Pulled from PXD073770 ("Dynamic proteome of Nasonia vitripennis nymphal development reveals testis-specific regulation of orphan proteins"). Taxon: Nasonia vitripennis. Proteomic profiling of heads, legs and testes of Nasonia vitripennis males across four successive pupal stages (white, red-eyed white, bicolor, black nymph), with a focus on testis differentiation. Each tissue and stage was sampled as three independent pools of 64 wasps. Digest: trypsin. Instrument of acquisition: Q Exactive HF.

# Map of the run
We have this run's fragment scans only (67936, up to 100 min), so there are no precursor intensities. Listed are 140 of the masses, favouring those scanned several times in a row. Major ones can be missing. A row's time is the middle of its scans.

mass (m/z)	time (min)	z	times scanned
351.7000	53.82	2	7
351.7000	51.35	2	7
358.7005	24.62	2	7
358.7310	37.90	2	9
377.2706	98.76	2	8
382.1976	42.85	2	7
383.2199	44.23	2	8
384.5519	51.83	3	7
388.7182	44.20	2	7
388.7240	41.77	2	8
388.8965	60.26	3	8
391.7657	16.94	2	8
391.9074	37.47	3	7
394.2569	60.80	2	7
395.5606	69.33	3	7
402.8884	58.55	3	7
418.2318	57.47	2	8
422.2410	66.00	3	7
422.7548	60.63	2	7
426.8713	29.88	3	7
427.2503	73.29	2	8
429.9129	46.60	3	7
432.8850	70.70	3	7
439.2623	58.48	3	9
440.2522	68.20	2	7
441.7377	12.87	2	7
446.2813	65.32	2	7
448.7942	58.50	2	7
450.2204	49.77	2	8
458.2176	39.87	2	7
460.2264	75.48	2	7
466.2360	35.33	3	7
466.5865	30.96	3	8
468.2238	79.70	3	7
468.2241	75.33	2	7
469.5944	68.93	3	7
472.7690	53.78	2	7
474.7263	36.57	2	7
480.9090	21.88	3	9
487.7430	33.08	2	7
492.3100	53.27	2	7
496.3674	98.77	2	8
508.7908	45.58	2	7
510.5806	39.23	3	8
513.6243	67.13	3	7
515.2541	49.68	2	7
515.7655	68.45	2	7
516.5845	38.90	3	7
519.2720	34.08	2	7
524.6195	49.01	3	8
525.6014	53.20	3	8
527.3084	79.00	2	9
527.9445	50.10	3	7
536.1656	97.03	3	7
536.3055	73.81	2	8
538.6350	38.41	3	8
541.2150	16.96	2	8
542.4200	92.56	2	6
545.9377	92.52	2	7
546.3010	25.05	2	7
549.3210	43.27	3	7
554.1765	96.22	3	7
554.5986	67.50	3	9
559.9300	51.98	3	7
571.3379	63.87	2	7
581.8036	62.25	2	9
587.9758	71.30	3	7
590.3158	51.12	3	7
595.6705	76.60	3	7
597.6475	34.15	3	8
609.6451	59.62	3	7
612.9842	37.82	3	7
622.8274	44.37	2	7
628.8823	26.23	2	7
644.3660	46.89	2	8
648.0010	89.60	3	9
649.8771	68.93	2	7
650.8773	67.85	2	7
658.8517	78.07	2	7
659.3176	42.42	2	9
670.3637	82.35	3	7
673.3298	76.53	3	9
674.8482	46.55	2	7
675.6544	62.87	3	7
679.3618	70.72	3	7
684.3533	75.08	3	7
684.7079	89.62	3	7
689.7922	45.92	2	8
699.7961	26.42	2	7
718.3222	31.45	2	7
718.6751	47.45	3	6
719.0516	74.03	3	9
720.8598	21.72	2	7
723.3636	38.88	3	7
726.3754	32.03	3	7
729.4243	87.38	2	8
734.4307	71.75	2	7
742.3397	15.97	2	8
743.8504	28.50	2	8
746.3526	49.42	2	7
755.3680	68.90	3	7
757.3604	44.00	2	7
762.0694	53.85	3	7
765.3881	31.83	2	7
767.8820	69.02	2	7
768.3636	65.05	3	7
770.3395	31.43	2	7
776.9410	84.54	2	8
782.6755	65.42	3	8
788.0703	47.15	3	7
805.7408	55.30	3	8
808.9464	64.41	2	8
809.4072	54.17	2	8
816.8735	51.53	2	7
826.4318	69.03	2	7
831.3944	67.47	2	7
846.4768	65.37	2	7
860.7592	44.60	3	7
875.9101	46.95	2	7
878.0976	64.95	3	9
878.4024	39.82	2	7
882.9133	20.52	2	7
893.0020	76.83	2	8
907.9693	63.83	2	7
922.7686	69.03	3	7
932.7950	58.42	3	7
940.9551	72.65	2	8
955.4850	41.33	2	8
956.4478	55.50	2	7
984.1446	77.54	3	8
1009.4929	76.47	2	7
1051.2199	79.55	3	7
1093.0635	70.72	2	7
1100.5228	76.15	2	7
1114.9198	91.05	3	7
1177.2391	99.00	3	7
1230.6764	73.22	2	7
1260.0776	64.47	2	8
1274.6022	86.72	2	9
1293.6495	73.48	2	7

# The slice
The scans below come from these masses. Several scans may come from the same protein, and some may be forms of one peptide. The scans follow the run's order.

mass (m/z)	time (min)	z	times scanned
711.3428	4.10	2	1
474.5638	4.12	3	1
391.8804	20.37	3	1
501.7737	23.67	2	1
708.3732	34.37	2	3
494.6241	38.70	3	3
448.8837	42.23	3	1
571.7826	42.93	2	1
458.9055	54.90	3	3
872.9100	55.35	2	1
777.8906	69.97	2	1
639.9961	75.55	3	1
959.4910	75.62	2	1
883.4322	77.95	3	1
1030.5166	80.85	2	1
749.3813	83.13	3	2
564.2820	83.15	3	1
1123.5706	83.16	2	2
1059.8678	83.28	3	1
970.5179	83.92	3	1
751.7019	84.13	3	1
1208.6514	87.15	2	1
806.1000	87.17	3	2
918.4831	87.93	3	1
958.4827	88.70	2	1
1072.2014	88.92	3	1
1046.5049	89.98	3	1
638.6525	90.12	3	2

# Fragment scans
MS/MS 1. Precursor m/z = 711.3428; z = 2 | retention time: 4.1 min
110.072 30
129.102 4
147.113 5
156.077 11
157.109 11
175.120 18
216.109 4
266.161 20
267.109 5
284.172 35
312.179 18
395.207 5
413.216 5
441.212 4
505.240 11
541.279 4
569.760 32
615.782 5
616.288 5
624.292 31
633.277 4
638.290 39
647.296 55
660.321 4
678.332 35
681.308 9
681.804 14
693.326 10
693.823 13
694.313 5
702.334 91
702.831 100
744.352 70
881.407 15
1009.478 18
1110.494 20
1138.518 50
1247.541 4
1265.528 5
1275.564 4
Candidates, best first:
1. RIEETDHQEHK, 0.99
Marked peaks: immonium H at 110.072; y1-H2O at 129.102; y1 at 147.113; y2-H2O at 266.161; int EH at 267.109; y2 at 284.172; y3-H2O at 395.207; y3 at 413.216; b7^2 at 441.212; b8^2 at 505.240; y4 at 541.279; b9^2 at 569.760; y10-H2O^2 at 624.292; b10^2 at 638.290; y5-H2O at 660.321; y5 at 678.332; p-H2O^2 at 702.334; p-NH3^2 at 702.831; b6 at 744.352; b7 at 881.407; b8 at 1009.478; b9 at 1138.518; b10 at 1275.564

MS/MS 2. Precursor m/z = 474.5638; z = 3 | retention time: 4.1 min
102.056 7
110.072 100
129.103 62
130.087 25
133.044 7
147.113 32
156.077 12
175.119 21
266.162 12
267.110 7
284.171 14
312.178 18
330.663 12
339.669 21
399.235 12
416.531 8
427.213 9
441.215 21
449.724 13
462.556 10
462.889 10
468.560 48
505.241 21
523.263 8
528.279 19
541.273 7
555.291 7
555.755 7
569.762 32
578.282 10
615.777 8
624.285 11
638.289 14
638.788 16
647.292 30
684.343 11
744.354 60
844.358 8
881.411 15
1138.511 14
Same neutral mass as scan 1, at another charge and at about the same time. Shared peaks include that scan's b7, b8^2, b9, b9^2, b10^2, y1, y2 and y4.
Candidates, best first:
1. RIEETDHQEHK, 0.99
Marked peaks: immonium E at 102.056; immonium H at 110.072; y1-H2O at 129.103; y1-NH3 at 130.087; y1 at 147.113; y2-H2O at 266.162; int EH at 267.110; y2 at 284.171; y5-H2O^2 at 330.663; y5^2 at 339.669; b3 at 399.235; p-H2O^3 at 468.560; b8^2 at 505.241; y4-H2O at 523.263; b4 at 528.279; y4 at 541.273; b9^2 at 569.762; y10-H2O^2 at 624.285; b10^2 at 638.289; b10^2+i at 638.788; b6 at 744.354; b7 at 881.411; b9 at 1138.511

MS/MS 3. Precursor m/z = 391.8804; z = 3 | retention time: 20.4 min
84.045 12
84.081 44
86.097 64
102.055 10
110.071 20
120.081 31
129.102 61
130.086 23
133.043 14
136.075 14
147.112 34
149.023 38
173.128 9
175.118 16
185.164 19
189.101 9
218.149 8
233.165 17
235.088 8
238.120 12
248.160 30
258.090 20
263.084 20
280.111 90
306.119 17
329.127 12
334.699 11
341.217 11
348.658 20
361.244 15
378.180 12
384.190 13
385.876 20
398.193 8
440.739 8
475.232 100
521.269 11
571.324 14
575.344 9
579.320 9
Candidates, best first:
1. EGHFKDVITK, 0.90
Marked peaks: immonium E-H2O at 84.045; immonium K-NH3 at 84.081; immonium L/I at 86.097; a1 at 102.055; immonium H at 110.071; immonium F at 120.081; y1-H2O at 129.102; y1-NH3 at 130.086; y1 at 147.112; y2 at 248.160; b3-H2O at 306.119; b6-H2O^2 at 348.658; y3 at 361.244; p-H2O^3 at 385.876; b7-H2O^2 at 398.193; y5 at 575.344

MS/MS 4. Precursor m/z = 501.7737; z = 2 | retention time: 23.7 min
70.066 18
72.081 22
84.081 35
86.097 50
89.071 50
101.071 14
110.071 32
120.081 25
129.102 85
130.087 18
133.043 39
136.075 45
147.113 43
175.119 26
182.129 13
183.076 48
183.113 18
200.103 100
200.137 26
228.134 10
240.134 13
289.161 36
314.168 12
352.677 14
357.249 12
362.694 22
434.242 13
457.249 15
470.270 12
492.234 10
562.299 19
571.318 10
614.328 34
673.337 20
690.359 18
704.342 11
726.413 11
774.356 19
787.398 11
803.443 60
Candidates, best first:
1. AQLQQGMVK, 0.99
Marked peaks: immonium V at 72.081; immonium K-NH3 at 84.081; immonium L/I at 86.097; immonium Q at 101.071; y1-H2O at 129.102; y1-NH3 at 130.087; y1 at 147.113; b2-NH3 at 183.076; b2 at 200.103; y4 at 434.242; y5 at 562.299; y6-NH3 at 673.337; y6 at 690.359; y7 at 803.443

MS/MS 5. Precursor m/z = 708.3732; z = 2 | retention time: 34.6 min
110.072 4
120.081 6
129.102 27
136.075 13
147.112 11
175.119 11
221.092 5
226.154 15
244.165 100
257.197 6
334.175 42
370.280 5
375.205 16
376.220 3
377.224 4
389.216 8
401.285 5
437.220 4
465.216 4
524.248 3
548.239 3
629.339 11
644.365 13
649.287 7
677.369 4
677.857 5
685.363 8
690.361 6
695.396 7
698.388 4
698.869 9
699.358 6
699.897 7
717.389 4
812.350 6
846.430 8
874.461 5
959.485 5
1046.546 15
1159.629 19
Candidates, best first:
1. QAQNVQQAMLQR isolated at M+1, 0.35
Marked peaks: y1 at 175.119; b5-NH3 at 524.248; p-H2O^2 at 698.869; p-NH3^2 at 699.358; y7 at 874.461

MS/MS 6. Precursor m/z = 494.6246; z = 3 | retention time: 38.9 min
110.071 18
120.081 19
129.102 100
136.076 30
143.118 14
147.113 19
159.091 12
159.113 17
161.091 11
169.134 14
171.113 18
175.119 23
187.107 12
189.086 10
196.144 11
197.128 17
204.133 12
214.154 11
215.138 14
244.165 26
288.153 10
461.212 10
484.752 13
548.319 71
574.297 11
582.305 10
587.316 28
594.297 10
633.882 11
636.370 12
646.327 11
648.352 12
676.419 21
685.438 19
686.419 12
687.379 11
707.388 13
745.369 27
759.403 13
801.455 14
Candidates, best first:
1. TNHLQLVKPYLR, 0.99
Marked peaks: immonium H at 110.071; immonium Y at 136.076; y1 at 175.119; y4 at 548.319; b5 at 594.297; y10^2 at 633.882; y5 at 676.419; b6 at 707.388

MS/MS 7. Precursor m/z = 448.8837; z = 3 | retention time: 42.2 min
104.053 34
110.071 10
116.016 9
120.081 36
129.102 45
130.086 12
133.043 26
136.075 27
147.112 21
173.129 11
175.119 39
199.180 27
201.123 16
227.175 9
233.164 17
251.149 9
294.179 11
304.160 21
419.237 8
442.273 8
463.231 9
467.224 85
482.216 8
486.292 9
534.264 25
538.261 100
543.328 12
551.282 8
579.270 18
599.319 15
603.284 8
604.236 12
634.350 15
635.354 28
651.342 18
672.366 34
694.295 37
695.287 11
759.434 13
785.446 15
Candidates, best first:
1. DPHLAC[Carbamidomethyl]IAYER, 0.99
Marked peaks: immonium H at 110.071; immonium C(cam) at 133.043; immonium Y at 136.075; y1 at 175.119; int HL at 251.149; y2 at 304.160; int PHLA at 419.237; b4 at 463.231; y3 at 467.224; int HLAC[Carbamidomethyl] at 482.216; b5 at 534.264; y4 at 538.261; int PHLAC[Carbamidomethyl] at 579.270; y5 at 651.342; b6 at 694.295

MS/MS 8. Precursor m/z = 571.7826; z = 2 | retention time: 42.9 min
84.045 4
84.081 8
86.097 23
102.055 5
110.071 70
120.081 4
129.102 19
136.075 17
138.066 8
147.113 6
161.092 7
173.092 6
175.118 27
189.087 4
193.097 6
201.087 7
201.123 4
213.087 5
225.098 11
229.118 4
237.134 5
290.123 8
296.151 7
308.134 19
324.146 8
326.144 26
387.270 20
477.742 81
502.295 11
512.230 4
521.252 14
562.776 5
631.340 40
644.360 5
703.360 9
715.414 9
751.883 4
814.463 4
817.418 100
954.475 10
Candidates, best first:
1. TSHWEDLVR, 0.99
Marked peaks: immonium E-H2O at 84.045; immonium L/I at 86.097; immonium E at 102.055; immonium H at 110.071; a2 at 161.092; y1 at 175.118; b2 at 189.087; int DL-CO at 201.123; int SH at 225.098; int DL at 229.118; int HW-CO at 296.151; b3-H2O at 308.134; int HW at 324.146; b3 at 326.144; y3 at 387.270; y7^2 at 477.742; y4 at 502.295; p-H2O^2 at 562.776; y5 at 631.340; y6 at 817.418; y7 at 954.475

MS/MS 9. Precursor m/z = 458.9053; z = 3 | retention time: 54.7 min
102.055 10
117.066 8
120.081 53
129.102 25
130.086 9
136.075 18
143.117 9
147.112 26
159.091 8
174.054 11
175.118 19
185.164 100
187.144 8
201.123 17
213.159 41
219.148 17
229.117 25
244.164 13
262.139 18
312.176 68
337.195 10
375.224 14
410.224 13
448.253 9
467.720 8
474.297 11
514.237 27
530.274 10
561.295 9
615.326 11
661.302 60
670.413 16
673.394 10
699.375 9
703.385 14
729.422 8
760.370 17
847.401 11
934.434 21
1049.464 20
Candidates, best first:
1. IVLDSSVFSDHR, 0.99
Marked peaks: immonium F at 120.081; y1 at 175.118; a2 at 185.164; int LD-CO at 201.123; b2 at 213.159; int LD at 229.117; y2 at 312.176; y8^2 at 467.720; y4 at 514.237; b6 at 615.326; y5 at 661.302; y6 at 760.370; y7 at 847.401; y8 at 934.434; y9 at 1049.464

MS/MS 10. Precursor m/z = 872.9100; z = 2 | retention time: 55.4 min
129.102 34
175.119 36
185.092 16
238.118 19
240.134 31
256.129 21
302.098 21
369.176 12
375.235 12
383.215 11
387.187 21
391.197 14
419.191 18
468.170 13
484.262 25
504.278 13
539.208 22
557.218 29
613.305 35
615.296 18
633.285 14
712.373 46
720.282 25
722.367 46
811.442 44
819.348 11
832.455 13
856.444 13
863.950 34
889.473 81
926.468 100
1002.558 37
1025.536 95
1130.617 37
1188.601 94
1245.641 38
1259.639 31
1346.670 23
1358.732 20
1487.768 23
Candidates, best first:
1. ADDPSAYVDVVETAHR, 0.99
Marked peaks: y1 at 175.119; int PS at 185.092; int PSA-H2O at 238.118; int PSA at 256.129; b3 at 302.098; y3 at 383.215; int PSAY at 419.191; b5-H2O at 468.170; y4 at 484.262; b6-H2O at 539.208; b6 at 557.218; y5 at 613.305; int PSAYVD at 633.285; y6 at 712.373; b7 at 720.282; y13^2 at 722.367; y7 at 811.442; b8 at 819.348; y8 at 926.468; y9 at 1025.536; y10 at 1188.601; y11 at 1259.639; y12 at 1346.670
Probable second peptide in the scan: EKELDQLGTQVESLR (2+, m/z 872.96): y3 at 375.235; b3 at 387.187; y4 at 504.278; b5 at 615.296; y7 at 832.455; b7 at 856.444; y8 at 889.473; y9 at 1002.558; y10 at 1130.617; y11 at 1245.641; y12 at 1358.732; y13 at 1487.768

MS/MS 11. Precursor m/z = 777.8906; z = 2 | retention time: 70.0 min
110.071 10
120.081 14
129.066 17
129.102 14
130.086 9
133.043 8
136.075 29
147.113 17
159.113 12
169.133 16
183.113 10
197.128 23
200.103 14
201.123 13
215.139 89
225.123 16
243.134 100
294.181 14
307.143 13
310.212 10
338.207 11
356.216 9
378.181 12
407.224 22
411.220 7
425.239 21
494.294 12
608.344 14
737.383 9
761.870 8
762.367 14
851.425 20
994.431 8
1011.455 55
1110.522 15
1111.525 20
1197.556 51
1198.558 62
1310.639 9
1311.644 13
Candidates, best first:
1. ELISVC[Carbamidomethyl]NENSLFK isolated at M+2, 0.99
Marked peaks: immonium F at 120.081; y1-H2O at 129.102; y1-NH3 at 130.086; immonium C(cam) at 133.043; y1 at 147.113; int IS-H2O at 183.113; int IS at 201.123; a2 at 215.139; b2-H2O at 225.123; b2 at 243.134; y2 at 294.181; b3-H2O at 338.207; b3 at 356.216; b4-H2O at 425.239; y4 at 494.294; y5 at 608.344; y6 at 737.383; y7 at 851.425; y8-NH3 at 994.431; y8 at 1011.455; y9 at 1110.522; y9+i at 1111.525; y10 at 1197.556; y10+i at 1198.558; y11 at 1310.639; y11+i at 1311.644

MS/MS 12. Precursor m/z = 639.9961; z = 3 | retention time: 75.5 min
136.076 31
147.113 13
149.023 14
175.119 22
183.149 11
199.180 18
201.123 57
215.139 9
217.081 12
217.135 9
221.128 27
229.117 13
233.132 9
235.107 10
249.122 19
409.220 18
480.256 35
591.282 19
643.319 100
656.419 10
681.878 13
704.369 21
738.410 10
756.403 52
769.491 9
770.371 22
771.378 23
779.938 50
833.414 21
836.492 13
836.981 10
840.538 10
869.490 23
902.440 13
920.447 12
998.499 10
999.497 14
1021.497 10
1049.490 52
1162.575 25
Candidates, best first:
1. ARESFIESELIYAYAR, 0.99
Marked peaks: immonium Y at 136.076; y1 at 175.119; int ES at 217.081; int SF at 235.107; y3 at 409.220; y4 at 480.256; b5 at 591.282; y5 at 643.319; b6 at 704.369; y6 at 756.403; b7 at 833.414; y7 at 869.490; b8-H2O at 902.440; b8 at 920.447; a9 at 1021.497; b9 at 1049.490; b10 at 1162.575

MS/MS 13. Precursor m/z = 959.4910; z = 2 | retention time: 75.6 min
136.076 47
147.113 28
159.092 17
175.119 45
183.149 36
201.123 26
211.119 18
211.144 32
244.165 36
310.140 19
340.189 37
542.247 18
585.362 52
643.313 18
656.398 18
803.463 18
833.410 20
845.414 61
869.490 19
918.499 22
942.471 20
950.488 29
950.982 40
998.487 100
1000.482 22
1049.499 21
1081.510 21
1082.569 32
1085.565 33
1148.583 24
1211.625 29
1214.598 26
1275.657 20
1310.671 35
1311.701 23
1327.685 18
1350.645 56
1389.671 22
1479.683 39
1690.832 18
The same neutral mass as scan 12, in a different charge state and at about the same time. Shared peaks include that scan's b7, b9, y1, y5 and y7.
Candidates, best first:
1. ARESFIESELIYAYAR, 0.90
Marked peaks: immonium Y at 136.076; y1 at 175.119; b2-NH3 at 211.119; y5 at 643.313; b7 at 833.410; y7 at 869.490; p-H2O^2 at 950.488; p-NH3^2 at 950.982; b9 at 1049.499; y9 at 1085.565; y10 at 1214.598; b11 at 1275.657; y11-NH3 at 1310.671; y11 at 1327.685; y14 at 1690.832
Probable second peptide in the scan: ETPLESDTEDFAPEIVK (2+, m/z 960.46): y1 at 147.113; y5 at 585.362; y6 at 656.398; y7 at 803.463; y10 at 1148.583; y12 at 1350.645; y13 at 1479.683

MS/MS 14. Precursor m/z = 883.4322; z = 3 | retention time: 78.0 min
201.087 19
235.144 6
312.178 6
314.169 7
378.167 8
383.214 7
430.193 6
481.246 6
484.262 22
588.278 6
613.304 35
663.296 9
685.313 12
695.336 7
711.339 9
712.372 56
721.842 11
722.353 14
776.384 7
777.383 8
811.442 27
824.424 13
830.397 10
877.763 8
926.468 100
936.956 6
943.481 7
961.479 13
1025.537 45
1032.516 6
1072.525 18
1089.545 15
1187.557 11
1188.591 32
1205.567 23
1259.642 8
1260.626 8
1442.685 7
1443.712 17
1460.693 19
Relative to scan 10, this peptide measures about 903.47 Da heavier. Shared peaks include that scan's y4, y5, y6, y7, y8, y9, y10 and y11. Shifted by that mass: that scan's b3 to 1205.567 (b11 here), b6 to 1460.693 (b14 here).
Candidates, best first:
1. EAIDSFIKADDPSAYVDVVETAHR, 0.99
Marked peaks: b2 at 201.087; y2 at 312.178; b3 at 314.169; int YVD at 378.167; y3 at 383.214; int KADD at 430.193; y4 at 484.262; y5 at 613.304; b6 at 663.296; b13^2 at 695.336; y6 at 712.372; b14-H2O^2 at 721.842; b7 at 776.384; y7 at 811.442; p-NH3^3 at 877.763; y8 at 926.468; y17^2 at 936.956; y9 at 1025.537; b10-H2O at 1072.525; b11-H2O at 1187.557; y10 at 1188.591; b11 at 1205.567; y11 at 1259.642; b14-H2O at 1442.685; y13 at 1443.712; b14 at 1460.693

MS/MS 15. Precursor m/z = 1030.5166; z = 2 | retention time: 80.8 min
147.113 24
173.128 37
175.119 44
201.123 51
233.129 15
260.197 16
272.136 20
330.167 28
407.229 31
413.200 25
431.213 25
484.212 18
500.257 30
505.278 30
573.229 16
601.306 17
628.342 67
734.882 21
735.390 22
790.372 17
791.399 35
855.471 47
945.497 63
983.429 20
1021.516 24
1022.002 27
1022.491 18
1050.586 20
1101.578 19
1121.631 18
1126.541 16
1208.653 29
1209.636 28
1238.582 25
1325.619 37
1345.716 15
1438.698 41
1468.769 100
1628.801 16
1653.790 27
Candidates, best first:
1. SLETC[Carbamidomethyl]PYSANTFSDILIK isolated at M+1, 0.90
Marked peaks: y1 at 147.113; a2 at 173.128; b2 at 201.123; y2 at 260.197; b3 at 330.167; b4-H2O at 413.200; b4 at 431.213; b5-H2O at 573.229; y13^2 at 734.882; y13^2+i at 735.390; y9 at 1050.586; y10 at 1121.631; y11 at 1208.653; y13 at 1468.769; y14 at 1628.801

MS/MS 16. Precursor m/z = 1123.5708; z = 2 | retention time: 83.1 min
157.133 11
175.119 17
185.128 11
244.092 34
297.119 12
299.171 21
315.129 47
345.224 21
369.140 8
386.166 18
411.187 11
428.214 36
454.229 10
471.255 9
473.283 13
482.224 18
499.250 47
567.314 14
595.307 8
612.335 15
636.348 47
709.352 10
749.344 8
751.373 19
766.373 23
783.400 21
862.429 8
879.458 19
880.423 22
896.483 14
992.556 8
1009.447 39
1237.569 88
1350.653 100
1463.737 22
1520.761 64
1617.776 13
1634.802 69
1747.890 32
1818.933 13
Candidates, best first:
1. AINEALNGLLIDEEDYQGLR, 0.99
Marked peaks: a2 at 157.133; y1 at 175.119; b2 at 185.128; int NE at 244.092; int NEA-H2O at 297.119; b3 at 299.171; int NEA at 315.129; y3 at 345.224; b4-NH3 at 411.187; b4 at 428.214; a5 at 471.255; y4 at 473.283; b5-NH3 at 482.224; b5 at 499.250; b6-NH3 at 595.307; b6 at 612.335; y5 at 636.348; b7-NH3 at 709.352; y6 at 751.373; b8-NH3 at 766.373; b8 at 783.400; b9-NH3 at 879.458; y7 at 880.423; b9 at 896.483; y10 at 1237.569; y11 at 1350.653; y12 at 1463.737; y13 at 1520.761; y14-NH3 at 1617.776; y14 at 1634.802; y15 at 1747.890; y16 at 1818.933

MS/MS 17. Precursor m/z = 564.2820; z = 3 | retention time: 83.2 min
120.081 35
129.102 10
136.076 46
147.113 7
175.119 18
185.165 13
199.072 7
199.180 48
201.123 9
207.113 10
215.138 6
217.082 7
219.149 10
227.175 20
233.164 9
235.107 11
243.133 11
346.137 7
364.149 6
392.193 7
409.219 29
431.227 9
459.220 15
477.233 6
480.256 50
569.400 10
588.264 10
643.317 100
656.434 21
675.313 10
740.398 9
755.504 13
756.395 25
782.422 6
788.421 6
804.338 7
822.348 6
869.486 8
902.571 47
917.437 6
Compared with scan 12, this peptide measures about 227.14 Da lighter. Recurring here: scan 12's y1, y3, y4, y5, y6 and y7. Moved by the same mass: that scan's b5 to 364.149 (b3 here), b6 to 477.233 (b4 here), b9 to 822.348 (b7 here).
Candidates, best first:
1. ESFIESELIYAYAR, 0.99
Marked peaks: immonium F at 120.081; immonium Y at 136.076; y1 at 175.119; b2-H2O at 199.072; int SF-CO at 207.113; int IE-CO at 215.138; b2 at 217.082; int SF at 235.107; int IE at 243.133; b3-H2O at 346.137; b3 at 364.149; y3-NH3 at 392.193; y3 at 409.219; b4-H2O at 459.220; b4 at 477.233; y4 at 480.256; b5-H2O at 588.264; y5 at 643.317; y6 at 756.395; b7-H2O at 804.338; b7 at 822.348; y7 at 869.486
Probable second peptide in the scan: LIFVSPLVLK (2+, m/z 564.87): y1 at 147.113; b2 at 227.175; y5 at 569.400; y6 at 656.434; y7 at 755.504; y8 at 902.571

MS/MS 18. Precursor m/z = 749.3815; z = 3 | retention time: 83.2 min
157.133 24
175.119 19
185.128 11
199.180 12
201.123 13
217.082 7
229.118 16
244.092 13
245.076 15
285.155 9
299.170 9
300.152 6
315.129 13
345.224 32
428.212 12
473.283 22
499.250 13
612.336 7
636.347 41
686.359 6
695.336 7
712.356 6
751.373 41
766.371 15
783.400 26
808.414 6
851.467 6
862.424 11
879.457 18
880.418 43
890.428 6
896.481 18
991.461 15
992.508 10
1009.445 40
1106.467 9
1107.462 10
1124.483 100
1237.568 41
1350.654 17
The same neutral mass as scan 16, in a different charge state and at about the same time. The peaks in common include that scan's y1, y3, y4, y5, y6, y7, y10 and y11.
Candidates, best first:
1. AINEALNGLLIDEEDYQGLR, 0.99
Marked peaks: a2 at 157.133; y1 at 175.119; b2 at 185.128; int ID-CO at 201.123; int DE-CO at 217.082; int ID at 229.118; int NE at 244.092; int DE at 245.076; int LNG at 285.155; b3 at 299.170; int NEA at 315.129; y3 at 345.224; b4 at 428.212; y4 at 473.283; b5 at 499.250; b6 at 612.336; y5 at 636.347; y6 at 751.373; b8-NH3 at 766.371; b8 at 783.400; b9-NH3 at 879.457; y7 at 880.418; b9 at 896.481; y8 at 1009.445; y9-H2O at 1106.467; y9-NH3 at 1107.462; y9 at 1124.483; y10 at 1237.568; y11 at 1350.654

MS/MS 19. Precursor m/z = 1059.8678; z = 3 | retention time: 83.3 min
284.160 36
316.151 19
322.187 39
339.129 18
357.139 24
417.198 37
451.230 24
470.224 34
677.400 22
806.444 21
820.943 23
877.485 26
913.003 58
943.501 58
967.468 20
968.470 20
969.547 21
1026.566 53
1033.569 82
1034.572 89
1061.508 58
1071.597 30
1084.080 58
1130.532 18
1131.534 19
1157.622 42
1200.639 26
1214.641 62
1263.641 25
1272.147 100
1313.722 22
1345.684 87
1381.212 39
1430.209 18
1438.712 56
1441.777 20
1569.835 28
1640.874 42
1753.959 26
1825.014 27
Candidates, best first:
1. TSIDAFDNFDNIALAQQLEKHELIEFR, 0.99
Marked peaks: b3-H2O at 284.160; int SID at 316.151; y2 at 322.187; b4 at 417.198; y3 at 451.230; b5-H2O at 470.224; y5 at 677.400; y6 at 806.444; y13^2 at 820.943; y14^2 at 877.485; y15^2 at 913.003; y7 at 943.501; y16^2 at 969.547; y17^2 at 1026.566; y8 at 1071.597; y18^2 at 1084.080; y19^2 at 1157.622; y9 at 1200.639; y20^2 at 1214.641; y21-NH3^2 at 1263.641; y21^2 at 1272.147; y10 at 1313.722; y22^2 at 1345.684; y23^2 at 1381.212; y24-NH3^2 at 1430.209; y24^2 at 1438.712; y11 at 1441.777; y12 at 1569.835; y13 at 1640.874; y14 at 1753.959; y15 at 1825.014

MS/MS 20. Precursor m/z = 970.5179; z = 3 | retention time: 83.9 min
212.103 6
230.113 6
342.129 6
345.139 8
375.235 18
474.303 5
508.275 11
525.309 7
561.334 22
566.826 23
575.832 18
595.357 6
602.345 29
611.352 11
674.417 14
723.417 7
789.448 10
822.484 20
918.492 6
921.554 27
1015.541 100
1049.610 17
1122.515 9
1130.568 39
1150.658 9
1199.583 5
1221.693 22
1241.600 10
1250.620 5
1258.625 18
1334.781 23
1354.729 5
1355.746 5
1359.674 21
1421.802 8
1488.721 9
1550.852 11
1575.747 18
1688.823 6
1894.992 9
Candidates, best first:
1. RPLIDQVVQTALSETQDPEDISVTVR, 0.90
Marked peaks: int QT-H2O at 212.103; int QT at 230.113; int DPE at 342.129; int TQD at 345.139; y3 at 375.235; y4 at 474.303; y9^2 at 508.275; b9^2 at 525.309; y5 at 561.334; b10-H2O^2 at 566.826; b10^2 at 575.832; b5 at 595.357; b11-H2O^2 at 602.345; b11^2 at 611.352; y6 at 674.417; b6 at 723.417; y7 at 789.448; b7 at 822.484; y8 at 918.492; b8 at 921.554; y9 at 1015.541; b9 at 1049.610; y10 at 1130.568; b10 at 1150.658; b11 at 1221.693; y11-NH3 at 1241.600; y11 at 1258.625; b12 at 1334.781; y12 at 1359.674; b13 at 1421.802; y13 at 1488.721; b14 at 1550.852; y14 at 1575.747; y15 at 1688.823; b17 at 1894.992

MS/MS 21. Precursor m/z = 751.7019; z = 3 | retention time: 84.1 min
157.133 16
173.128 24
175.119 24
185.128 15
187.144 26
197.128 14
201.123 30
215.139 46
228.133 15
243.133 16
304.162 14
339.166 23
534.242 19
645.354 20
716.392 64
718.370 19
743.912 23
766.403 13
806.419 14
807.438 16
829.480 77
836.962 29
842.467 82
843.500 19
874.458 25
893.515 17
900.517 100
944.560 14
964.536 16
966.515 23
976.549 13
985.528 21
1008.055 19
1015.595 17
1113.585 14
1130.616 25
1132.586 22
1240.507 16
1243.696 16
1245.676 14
Against scan 19, the neutral mass is about 924.50 Da lighter. Moved by the same mass: that scan's y13 to 716.392 (y6 here), y14 to 829.480 (y7 here), y15 to 900.517 (y8 here).
Candidates, best first:
1. TSIDAFDNFDNIALAQQLEK, 0.90
Marked peaks: y5 at 645.354; y6 at 716.392; y7 at 829.480; y8 at 900.517; b11 at 1240.507

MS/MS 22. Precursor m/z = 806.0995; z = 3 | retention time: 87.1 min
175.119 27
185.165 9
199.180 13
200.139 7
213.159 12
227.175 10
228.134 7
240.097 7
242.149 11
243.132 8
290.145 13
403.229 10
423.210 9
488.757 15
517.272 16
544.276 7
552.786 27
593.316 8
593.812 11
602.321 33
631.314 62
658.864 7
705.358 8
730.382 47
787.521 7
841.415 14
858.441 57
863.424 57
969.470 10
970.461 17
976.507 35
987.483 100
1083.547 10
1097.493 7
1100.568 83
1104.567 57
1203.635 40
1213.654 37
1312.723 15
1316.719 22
Candidates, best first:
1. KFDVNTSAIQVLIEQVNNLDR, 0.99
Marked peaks: y1 at 175.119; int VL-CO at 185.165; int LI-CO at 199.180; int QV-CO at 200.139; int VL at 213.159; int LI at 227.175; int QV at 228.134; int IQ at 242.149; int IE at 243.132; y2 at 290.145; y3 at 403.229; b8-H2O^2 at 423.210; b9^2 at 488.757; y4 at 517.272; b10-NH3^2 at 544.276; b10^2 at 552.786; b11-H2O^2 at 593.316; b11-NH3^2 at 593.812; b11^2 at 602.321; y5 at 631.314; b12^2 at 658.864; b6 at 705.358; y6 at 730.382; y7-NH3 at 841.415; y7 at 858.441; b8 at 863.424; y8-H2O at 969.470; y8-NH3 at 970.461; b9 at 976.507; y8 at 987.483; y9-NH3 at 1083.547; y9 at 1100.568; b10 at 1104.567; b11 at 1203.635; y10 at 1213.654; y11 at 1312.723; b12 at 1316.719

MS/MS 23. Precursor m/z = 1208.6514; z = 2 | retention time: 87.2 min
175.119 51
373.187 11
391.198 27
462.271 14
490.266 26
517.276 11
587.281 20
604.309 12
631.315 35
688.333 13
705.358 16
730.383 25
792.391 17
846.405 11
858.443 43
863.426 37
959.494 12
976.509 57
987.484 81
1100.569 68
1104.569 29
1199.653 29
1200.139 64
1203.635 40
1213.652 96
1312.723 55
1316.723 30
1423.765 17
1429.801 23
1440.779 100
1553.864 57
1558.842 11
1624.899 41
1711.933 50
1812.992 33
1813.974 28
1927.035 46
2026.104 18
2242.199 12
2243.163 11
The same neutral mass as scan 22, in a different charge state and at about the same time. Recurring here: scan 22's y4, y5, y6, y7, y8, y9, y10 and y11.
Candidates, best first:
1. KFDVNTSAIQVLIEQVNNLDR, 0.99
Marked peaks: y1 at 175.119; b3-H2O at 373.187; b3 at 391.198; a4 at 462.271; b4 at 490.266; y4 at 517.276; b5-NH3 at 587.281; b5 at 604.309; y5 at 631.315; b6-NH3 at 688.333; b6 at 705.358; y6 at 730.383; b7 at 792.391; b8-NH3 at 846.405; y7 at 858.443; b8 at 863.426; b9 at 976.509; y8 at 987.484; y9 at 1100.569; b10 at 1104.569; p-NH3^2 at 1200.139; b11 at 1203.635; y10 at 1213.652; y11 at 1312.723; b12 at 1316.723; y12-NH3 at 1423.765; b13 at 1429.801; y12 at 1440.779; y13 at 1553.864; b14 at 1558.842; y14 at 1624.899; y15 at 1711.933; y16 at 1812.992; y17 at 1927.035; y18 at 2026.104

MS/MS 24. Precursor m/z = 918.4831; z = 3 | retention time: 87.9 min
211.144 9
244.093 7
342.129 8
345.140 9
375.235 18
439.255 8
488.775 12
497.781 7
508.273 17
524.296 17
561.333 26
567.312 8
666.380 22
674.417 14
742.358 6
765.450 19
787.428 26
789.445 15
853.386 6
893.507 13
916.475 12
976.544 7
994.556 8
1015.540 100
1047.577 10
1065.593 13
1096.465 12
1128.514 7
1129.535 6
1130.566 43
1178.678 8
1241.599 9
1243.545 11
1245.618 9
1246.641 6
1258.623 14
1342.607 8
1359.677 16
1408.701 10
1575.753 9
Compared with scan 20, the neutral mass is about 156.10 Da lighter. The peaks in common include scan 20's y6, y7, y9, y9^2, y10, y11, y12 and y14. Shifted by that mass: scan 20's b5 to 439.255 (b4 here), b6 to 567.312 (b5 here), b7 to 666.380 (b6 here), b8 to 765.450 (b7 here), b9 to 893.507 (b8 here).
Candidates, best first:
1. PLIDQVVQTALSETQDPEDISVTVR, 0.99
Marked peaks: b2 at 211.144; int DQ at 244.093; int DPE at 342.129; int TQD at 345.140; y3 at 375.235; b4 at 439.255; y9^2 at 508.273; y5 at 561.333; b5 at 567.312; b6 at 666.380; y6 at 674.417; b7 at 765.450; y7 at 789.445; b8 at 893.507; b9-H2O at 976.544; b9 at 994.556; y9 at 1015.540; b10-H2O at 1047.577; b10 at 1065.593; y10 at 1130.566; b11 at 1178.678; y11-NH3 at 1241.599; y11 at 1258.623; y12 at 1359.677; y14 at 1575.753

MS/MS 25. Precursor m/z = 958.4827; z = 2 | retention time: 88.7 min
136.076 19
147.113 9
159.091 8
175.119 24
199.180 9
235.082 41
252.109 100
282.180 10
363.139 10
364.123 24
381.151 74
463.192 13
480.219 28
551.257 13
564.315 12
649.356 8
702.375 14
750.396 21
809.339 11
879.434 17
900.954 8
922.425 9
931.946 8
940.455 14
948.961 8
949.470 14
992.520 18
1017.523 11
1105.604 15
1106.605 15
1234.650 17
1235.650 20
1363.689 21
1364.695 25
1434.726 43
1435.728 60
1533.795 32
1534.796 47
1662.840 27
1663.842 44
Candidates, best first:
1. NHEVAEELLEWFLER isolated at M+2, 0.99
Marked peaks: immonium W at 159.091; y1 at 175.119; b2-NH3 at 235.082; b2 at 252.109; b3-H2O at 363.139; b3-NH3 at 364.123; b3 at 381.151; b4-NH3 at 463.192; b4 at 480.219; b5 at 551.257; y4 at 564.315; y5 at 750.396; b7 at 809.339; y6 at 879.434; b8 at 922.425; p-NH3^2 at 948.961; p-NH3^2+i at 949.470; y7 at 992.520; y8 at 1105.604; y8+i at 1106.605; y9 at 1234.650; y9+i at 1235.650; y10 at 1363.689; y10+i at 1364.695; y11 at 1434.726; y11+i at 1435.728; y12 at 1533.795; y12+i at 1534.796; y13 at 1662.840; y13+i at 1663.842

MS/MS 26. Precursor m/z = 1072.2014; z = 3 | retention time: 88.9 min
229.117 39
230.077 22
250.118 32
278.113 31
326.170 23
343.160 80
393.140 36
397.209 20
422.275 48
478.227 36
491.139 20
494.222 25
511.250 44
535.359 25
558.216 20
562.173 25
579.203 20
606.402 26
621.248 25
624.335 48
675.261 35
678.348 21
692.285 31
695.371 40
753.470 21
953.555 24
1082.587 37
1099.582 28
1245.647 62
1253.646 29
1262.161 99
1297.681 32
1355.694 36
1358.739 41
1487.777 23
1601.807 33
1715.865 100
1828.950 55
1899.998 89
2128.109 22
Candidates, best first:
1. LDNYDAPDIANIAINNELYEEAFAIFKK, 0.99
Marked peaks: b2 at 229.117; int DN at 230.077; int NY-CO at 250.118; int NY at 278.113; int PDI at 326.170; b3 at 343.160; int DNY at 393.140; int APDI at 397.209; y3 at 422.275; int PDIAN at 511.250; y4 at 535.359; y5 at 606.402; b5 at 621.248; int PDIANI at 624.335; b6-NH3 at 675.261; b6 at 692.285; y6 at 753.470; y8 at 953.555; y9 at 1082.587; y19^2 at 1099.582; y10 at 1245.647; y22-NH3^2 at 1253.646; y22^2 at 1262.161; y23^2 at 1297.681; y11 at 1358.739; y12 at 1487.777; y13 at 1601.807; y14 at 1715.865; y15 at 1828.950; y16 at 1899.998

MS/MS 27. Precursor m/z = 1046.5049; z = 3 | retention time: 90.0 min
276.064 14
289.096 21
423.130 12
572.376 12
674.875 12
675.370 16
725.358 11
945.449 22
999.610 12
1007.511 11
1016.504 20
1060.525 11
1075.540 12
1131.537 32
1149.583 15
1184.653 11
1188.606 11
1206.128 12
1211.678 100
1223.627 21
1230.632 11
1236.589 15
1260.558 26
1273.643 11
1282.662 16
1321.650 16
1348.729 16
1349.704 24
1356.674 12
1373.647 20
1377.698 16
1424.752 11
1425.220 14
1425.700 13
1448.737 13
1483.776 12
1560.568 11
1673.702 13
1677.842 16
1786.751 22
Candidates, best first:
1. DC[Carbamidomethyl]FAAC[Carbamidomethyl]LFHC[Carbamidomethyl]YDLLHPDVILELAWR isolated at M+3, 0.90
Marked peaks: b2 at 276.064; b3 at 423.130; y11^2 at 674.875; y8 at 999.610; y17^2 at 1075.540; y10 at 1211.678; y11 at 1348.729; y22^2 at 1356.674; b12 at 1560.568; b14 at 1786.751

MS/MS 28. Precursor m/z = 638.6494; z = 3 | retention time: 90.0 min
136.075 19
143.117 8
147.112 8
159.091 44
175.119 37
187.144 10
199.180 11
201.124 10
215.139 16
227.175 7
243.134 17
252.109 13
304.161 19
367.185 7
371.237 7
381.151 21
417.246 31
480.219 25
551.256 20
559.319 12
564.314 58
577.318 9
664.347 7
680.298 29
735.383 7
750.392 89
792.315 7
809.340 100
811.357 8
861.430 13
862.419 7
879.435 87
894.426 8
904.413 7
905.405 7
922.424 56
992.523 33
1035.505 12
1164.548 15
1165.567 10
Candidates, best first:
1. NHEVAEELLEWFLER, 0.99
Marked peaks: immonium W at 159.091; y1 at 175.119; int LL-CO at 199.180; int EL-CO at 215.139; int LL at 227.175; int EL at 243.134; b2 at 252.109; y2 at 304.161; y5-NH3^2 at 367.185; b3 at 381.151; y3 at 417.246; b4 at 480.219; b5 at 551.256; y4 at 564.314; b6 at 680.298; y5 at 750.392; b7-NH3 at 792.315; b7 at 809.340; y6-H2O at 861.430; y6 at 879.435; a8 at 894.426; b8-H2O at 904.413; b8-NH3 at 905.405; b8 at 922.424; y7 at 992.523; b9 at 1035.505; b10 at 1164.548

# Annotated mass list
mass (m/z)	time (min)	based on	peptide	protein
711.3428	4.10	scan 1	RIEETDHQEHK	Clathrin heavy chain (A0A7M7LK07)
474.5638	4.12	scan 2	RIEETDHQEHK	Clathrin heavy chain (A0A7M7LK07)
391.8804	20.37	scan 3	EGHFKDVITK	Clathrin heavy chain (A0A7M7LK07)
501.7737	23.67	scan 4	AQLQQGMVK	Clathrin heavy chain (A0A7M7LK07)
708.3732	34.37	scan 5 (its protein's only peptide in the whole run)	QAQNVQQAMLQR isolated at M+1 (only a guess)	MIF4G domain-containing protein (A0A7M7J2W5), if the peptide is right (rests on one peptide)
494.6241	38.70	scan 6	TNHLQLVKPYLR	Clathrin heavy chain (A0A7M7LK07)
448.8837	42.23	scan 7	DPHLAC[Carbamidomethyl]IAYER	Clathrin heavy chain (A0A7M7LK07)
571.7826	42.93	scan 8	TSHWEDLVR	Clathrin heavy chain (A0A7M7LK07)
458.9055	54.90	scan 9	IVLDSSVFSDHR	Clathrin heavy chain (A0A7M7LK07)
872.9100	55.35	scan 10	ADDPSAYVDVVETAHR	Clathrin heavy chain (A0A7M7LK07)
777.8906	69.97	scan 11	ELISVC[Carbamidomethyl]NENSLFK isolated at M+2	Clathrin heavy chain (A0A7M7LK07)
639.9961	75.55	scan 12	ARESFIESELIYAYAR	Clathrin heavy chain (A0A7M7LK07)
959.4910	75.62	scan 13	ARESFIESELIYAYAR	Clathrin heavy chain (A0A7M7LK07)
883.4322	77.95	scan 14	EAIDSFIKADDPSAYVDVVETAHR	Clathrin heavy chain (A0A7M7LK07)
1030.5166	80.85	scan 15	SLETC[Carbamidomethyl]PYSANTFSDILIK isolated at M+1	-
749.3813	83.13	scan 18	AINEALNGLLIDEEDYQGLR	Clathrin heavy chain (A0A7M7LK07)
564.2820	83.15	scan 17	ESFIESELIYAYAR	Clathrin heavy chain (A0A7M7LK07)
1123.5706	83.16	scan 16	AINEALNGLLIDEEDYQGLR	Clathrin heavy chain (A0A7M7LK07)
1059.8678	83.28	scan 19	TSIDAFDNFDNIALAQQLEKHELIEFR	Clathrin heavy chain (A0A7M7LK07)
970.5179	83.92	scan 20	RPLIDQVVQTALSETQDPEDISVTVR	Clathrin heavy chain (A0A7M7LK07)
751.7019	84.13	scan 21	TSIDAFDNFDNIALAQQLEK	Clathrin heavy chain (A0A7M7LK07)
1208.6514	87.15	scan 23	KFDVNTSAIQVLIEQVNNLDR	Clathrin heavy chain (A0A7M7LK07)
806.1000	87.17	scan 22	KFDVNTSAIQVLIEQVNNLDR	Clathrin heavy chain (A0A7M7LK07)
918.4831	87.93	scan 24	PLIDQVVQTALSETQDPEDISVTVR	Clathrin heavy chain (A0A7M7LK07)
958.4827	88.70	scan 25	NHEVAEELLEWFLER isolated at M+2	Clathrin heavy chain (A0A7M7LK07)
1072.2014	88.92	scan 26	LDNYDAPDIANIAINNELYEEAFAIFKK	Clathrin heavy chain (A0A7M7LK07)
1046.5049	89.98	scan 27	DC[Carbamidomethyl]FAAC[Carbamidomethyl]LFHC[Carbamidomethyl]YDLLHPDVILELAWR isolated at M+3	Clathrin heavy chain (A0A7M7LK07)
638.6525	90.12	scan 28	NHEVAEELLEWFLER	Clathrin heavy chain (A0A7M7LK07)

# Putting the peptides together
- Scans 1, 2, 3, 4, 6, 7, 8, 9, 10, 11, 12, 13, 14, 16, 17, 18, 19, 20, 21, 22, 23, 24, 25, 26, 27 and 28: 21 peptides of Clathrin heavy chain (100114717, A0A7M7LK07). These scans cover residues 913-923, 929-941, 968-993, 1011-1022, 1047-1094, 1114-1155, 1164-1179, 1388-1397, 1442-1453, 1462-1508, 1546-1560, 1564-1588 and 1620-1630 of its 1680 residues.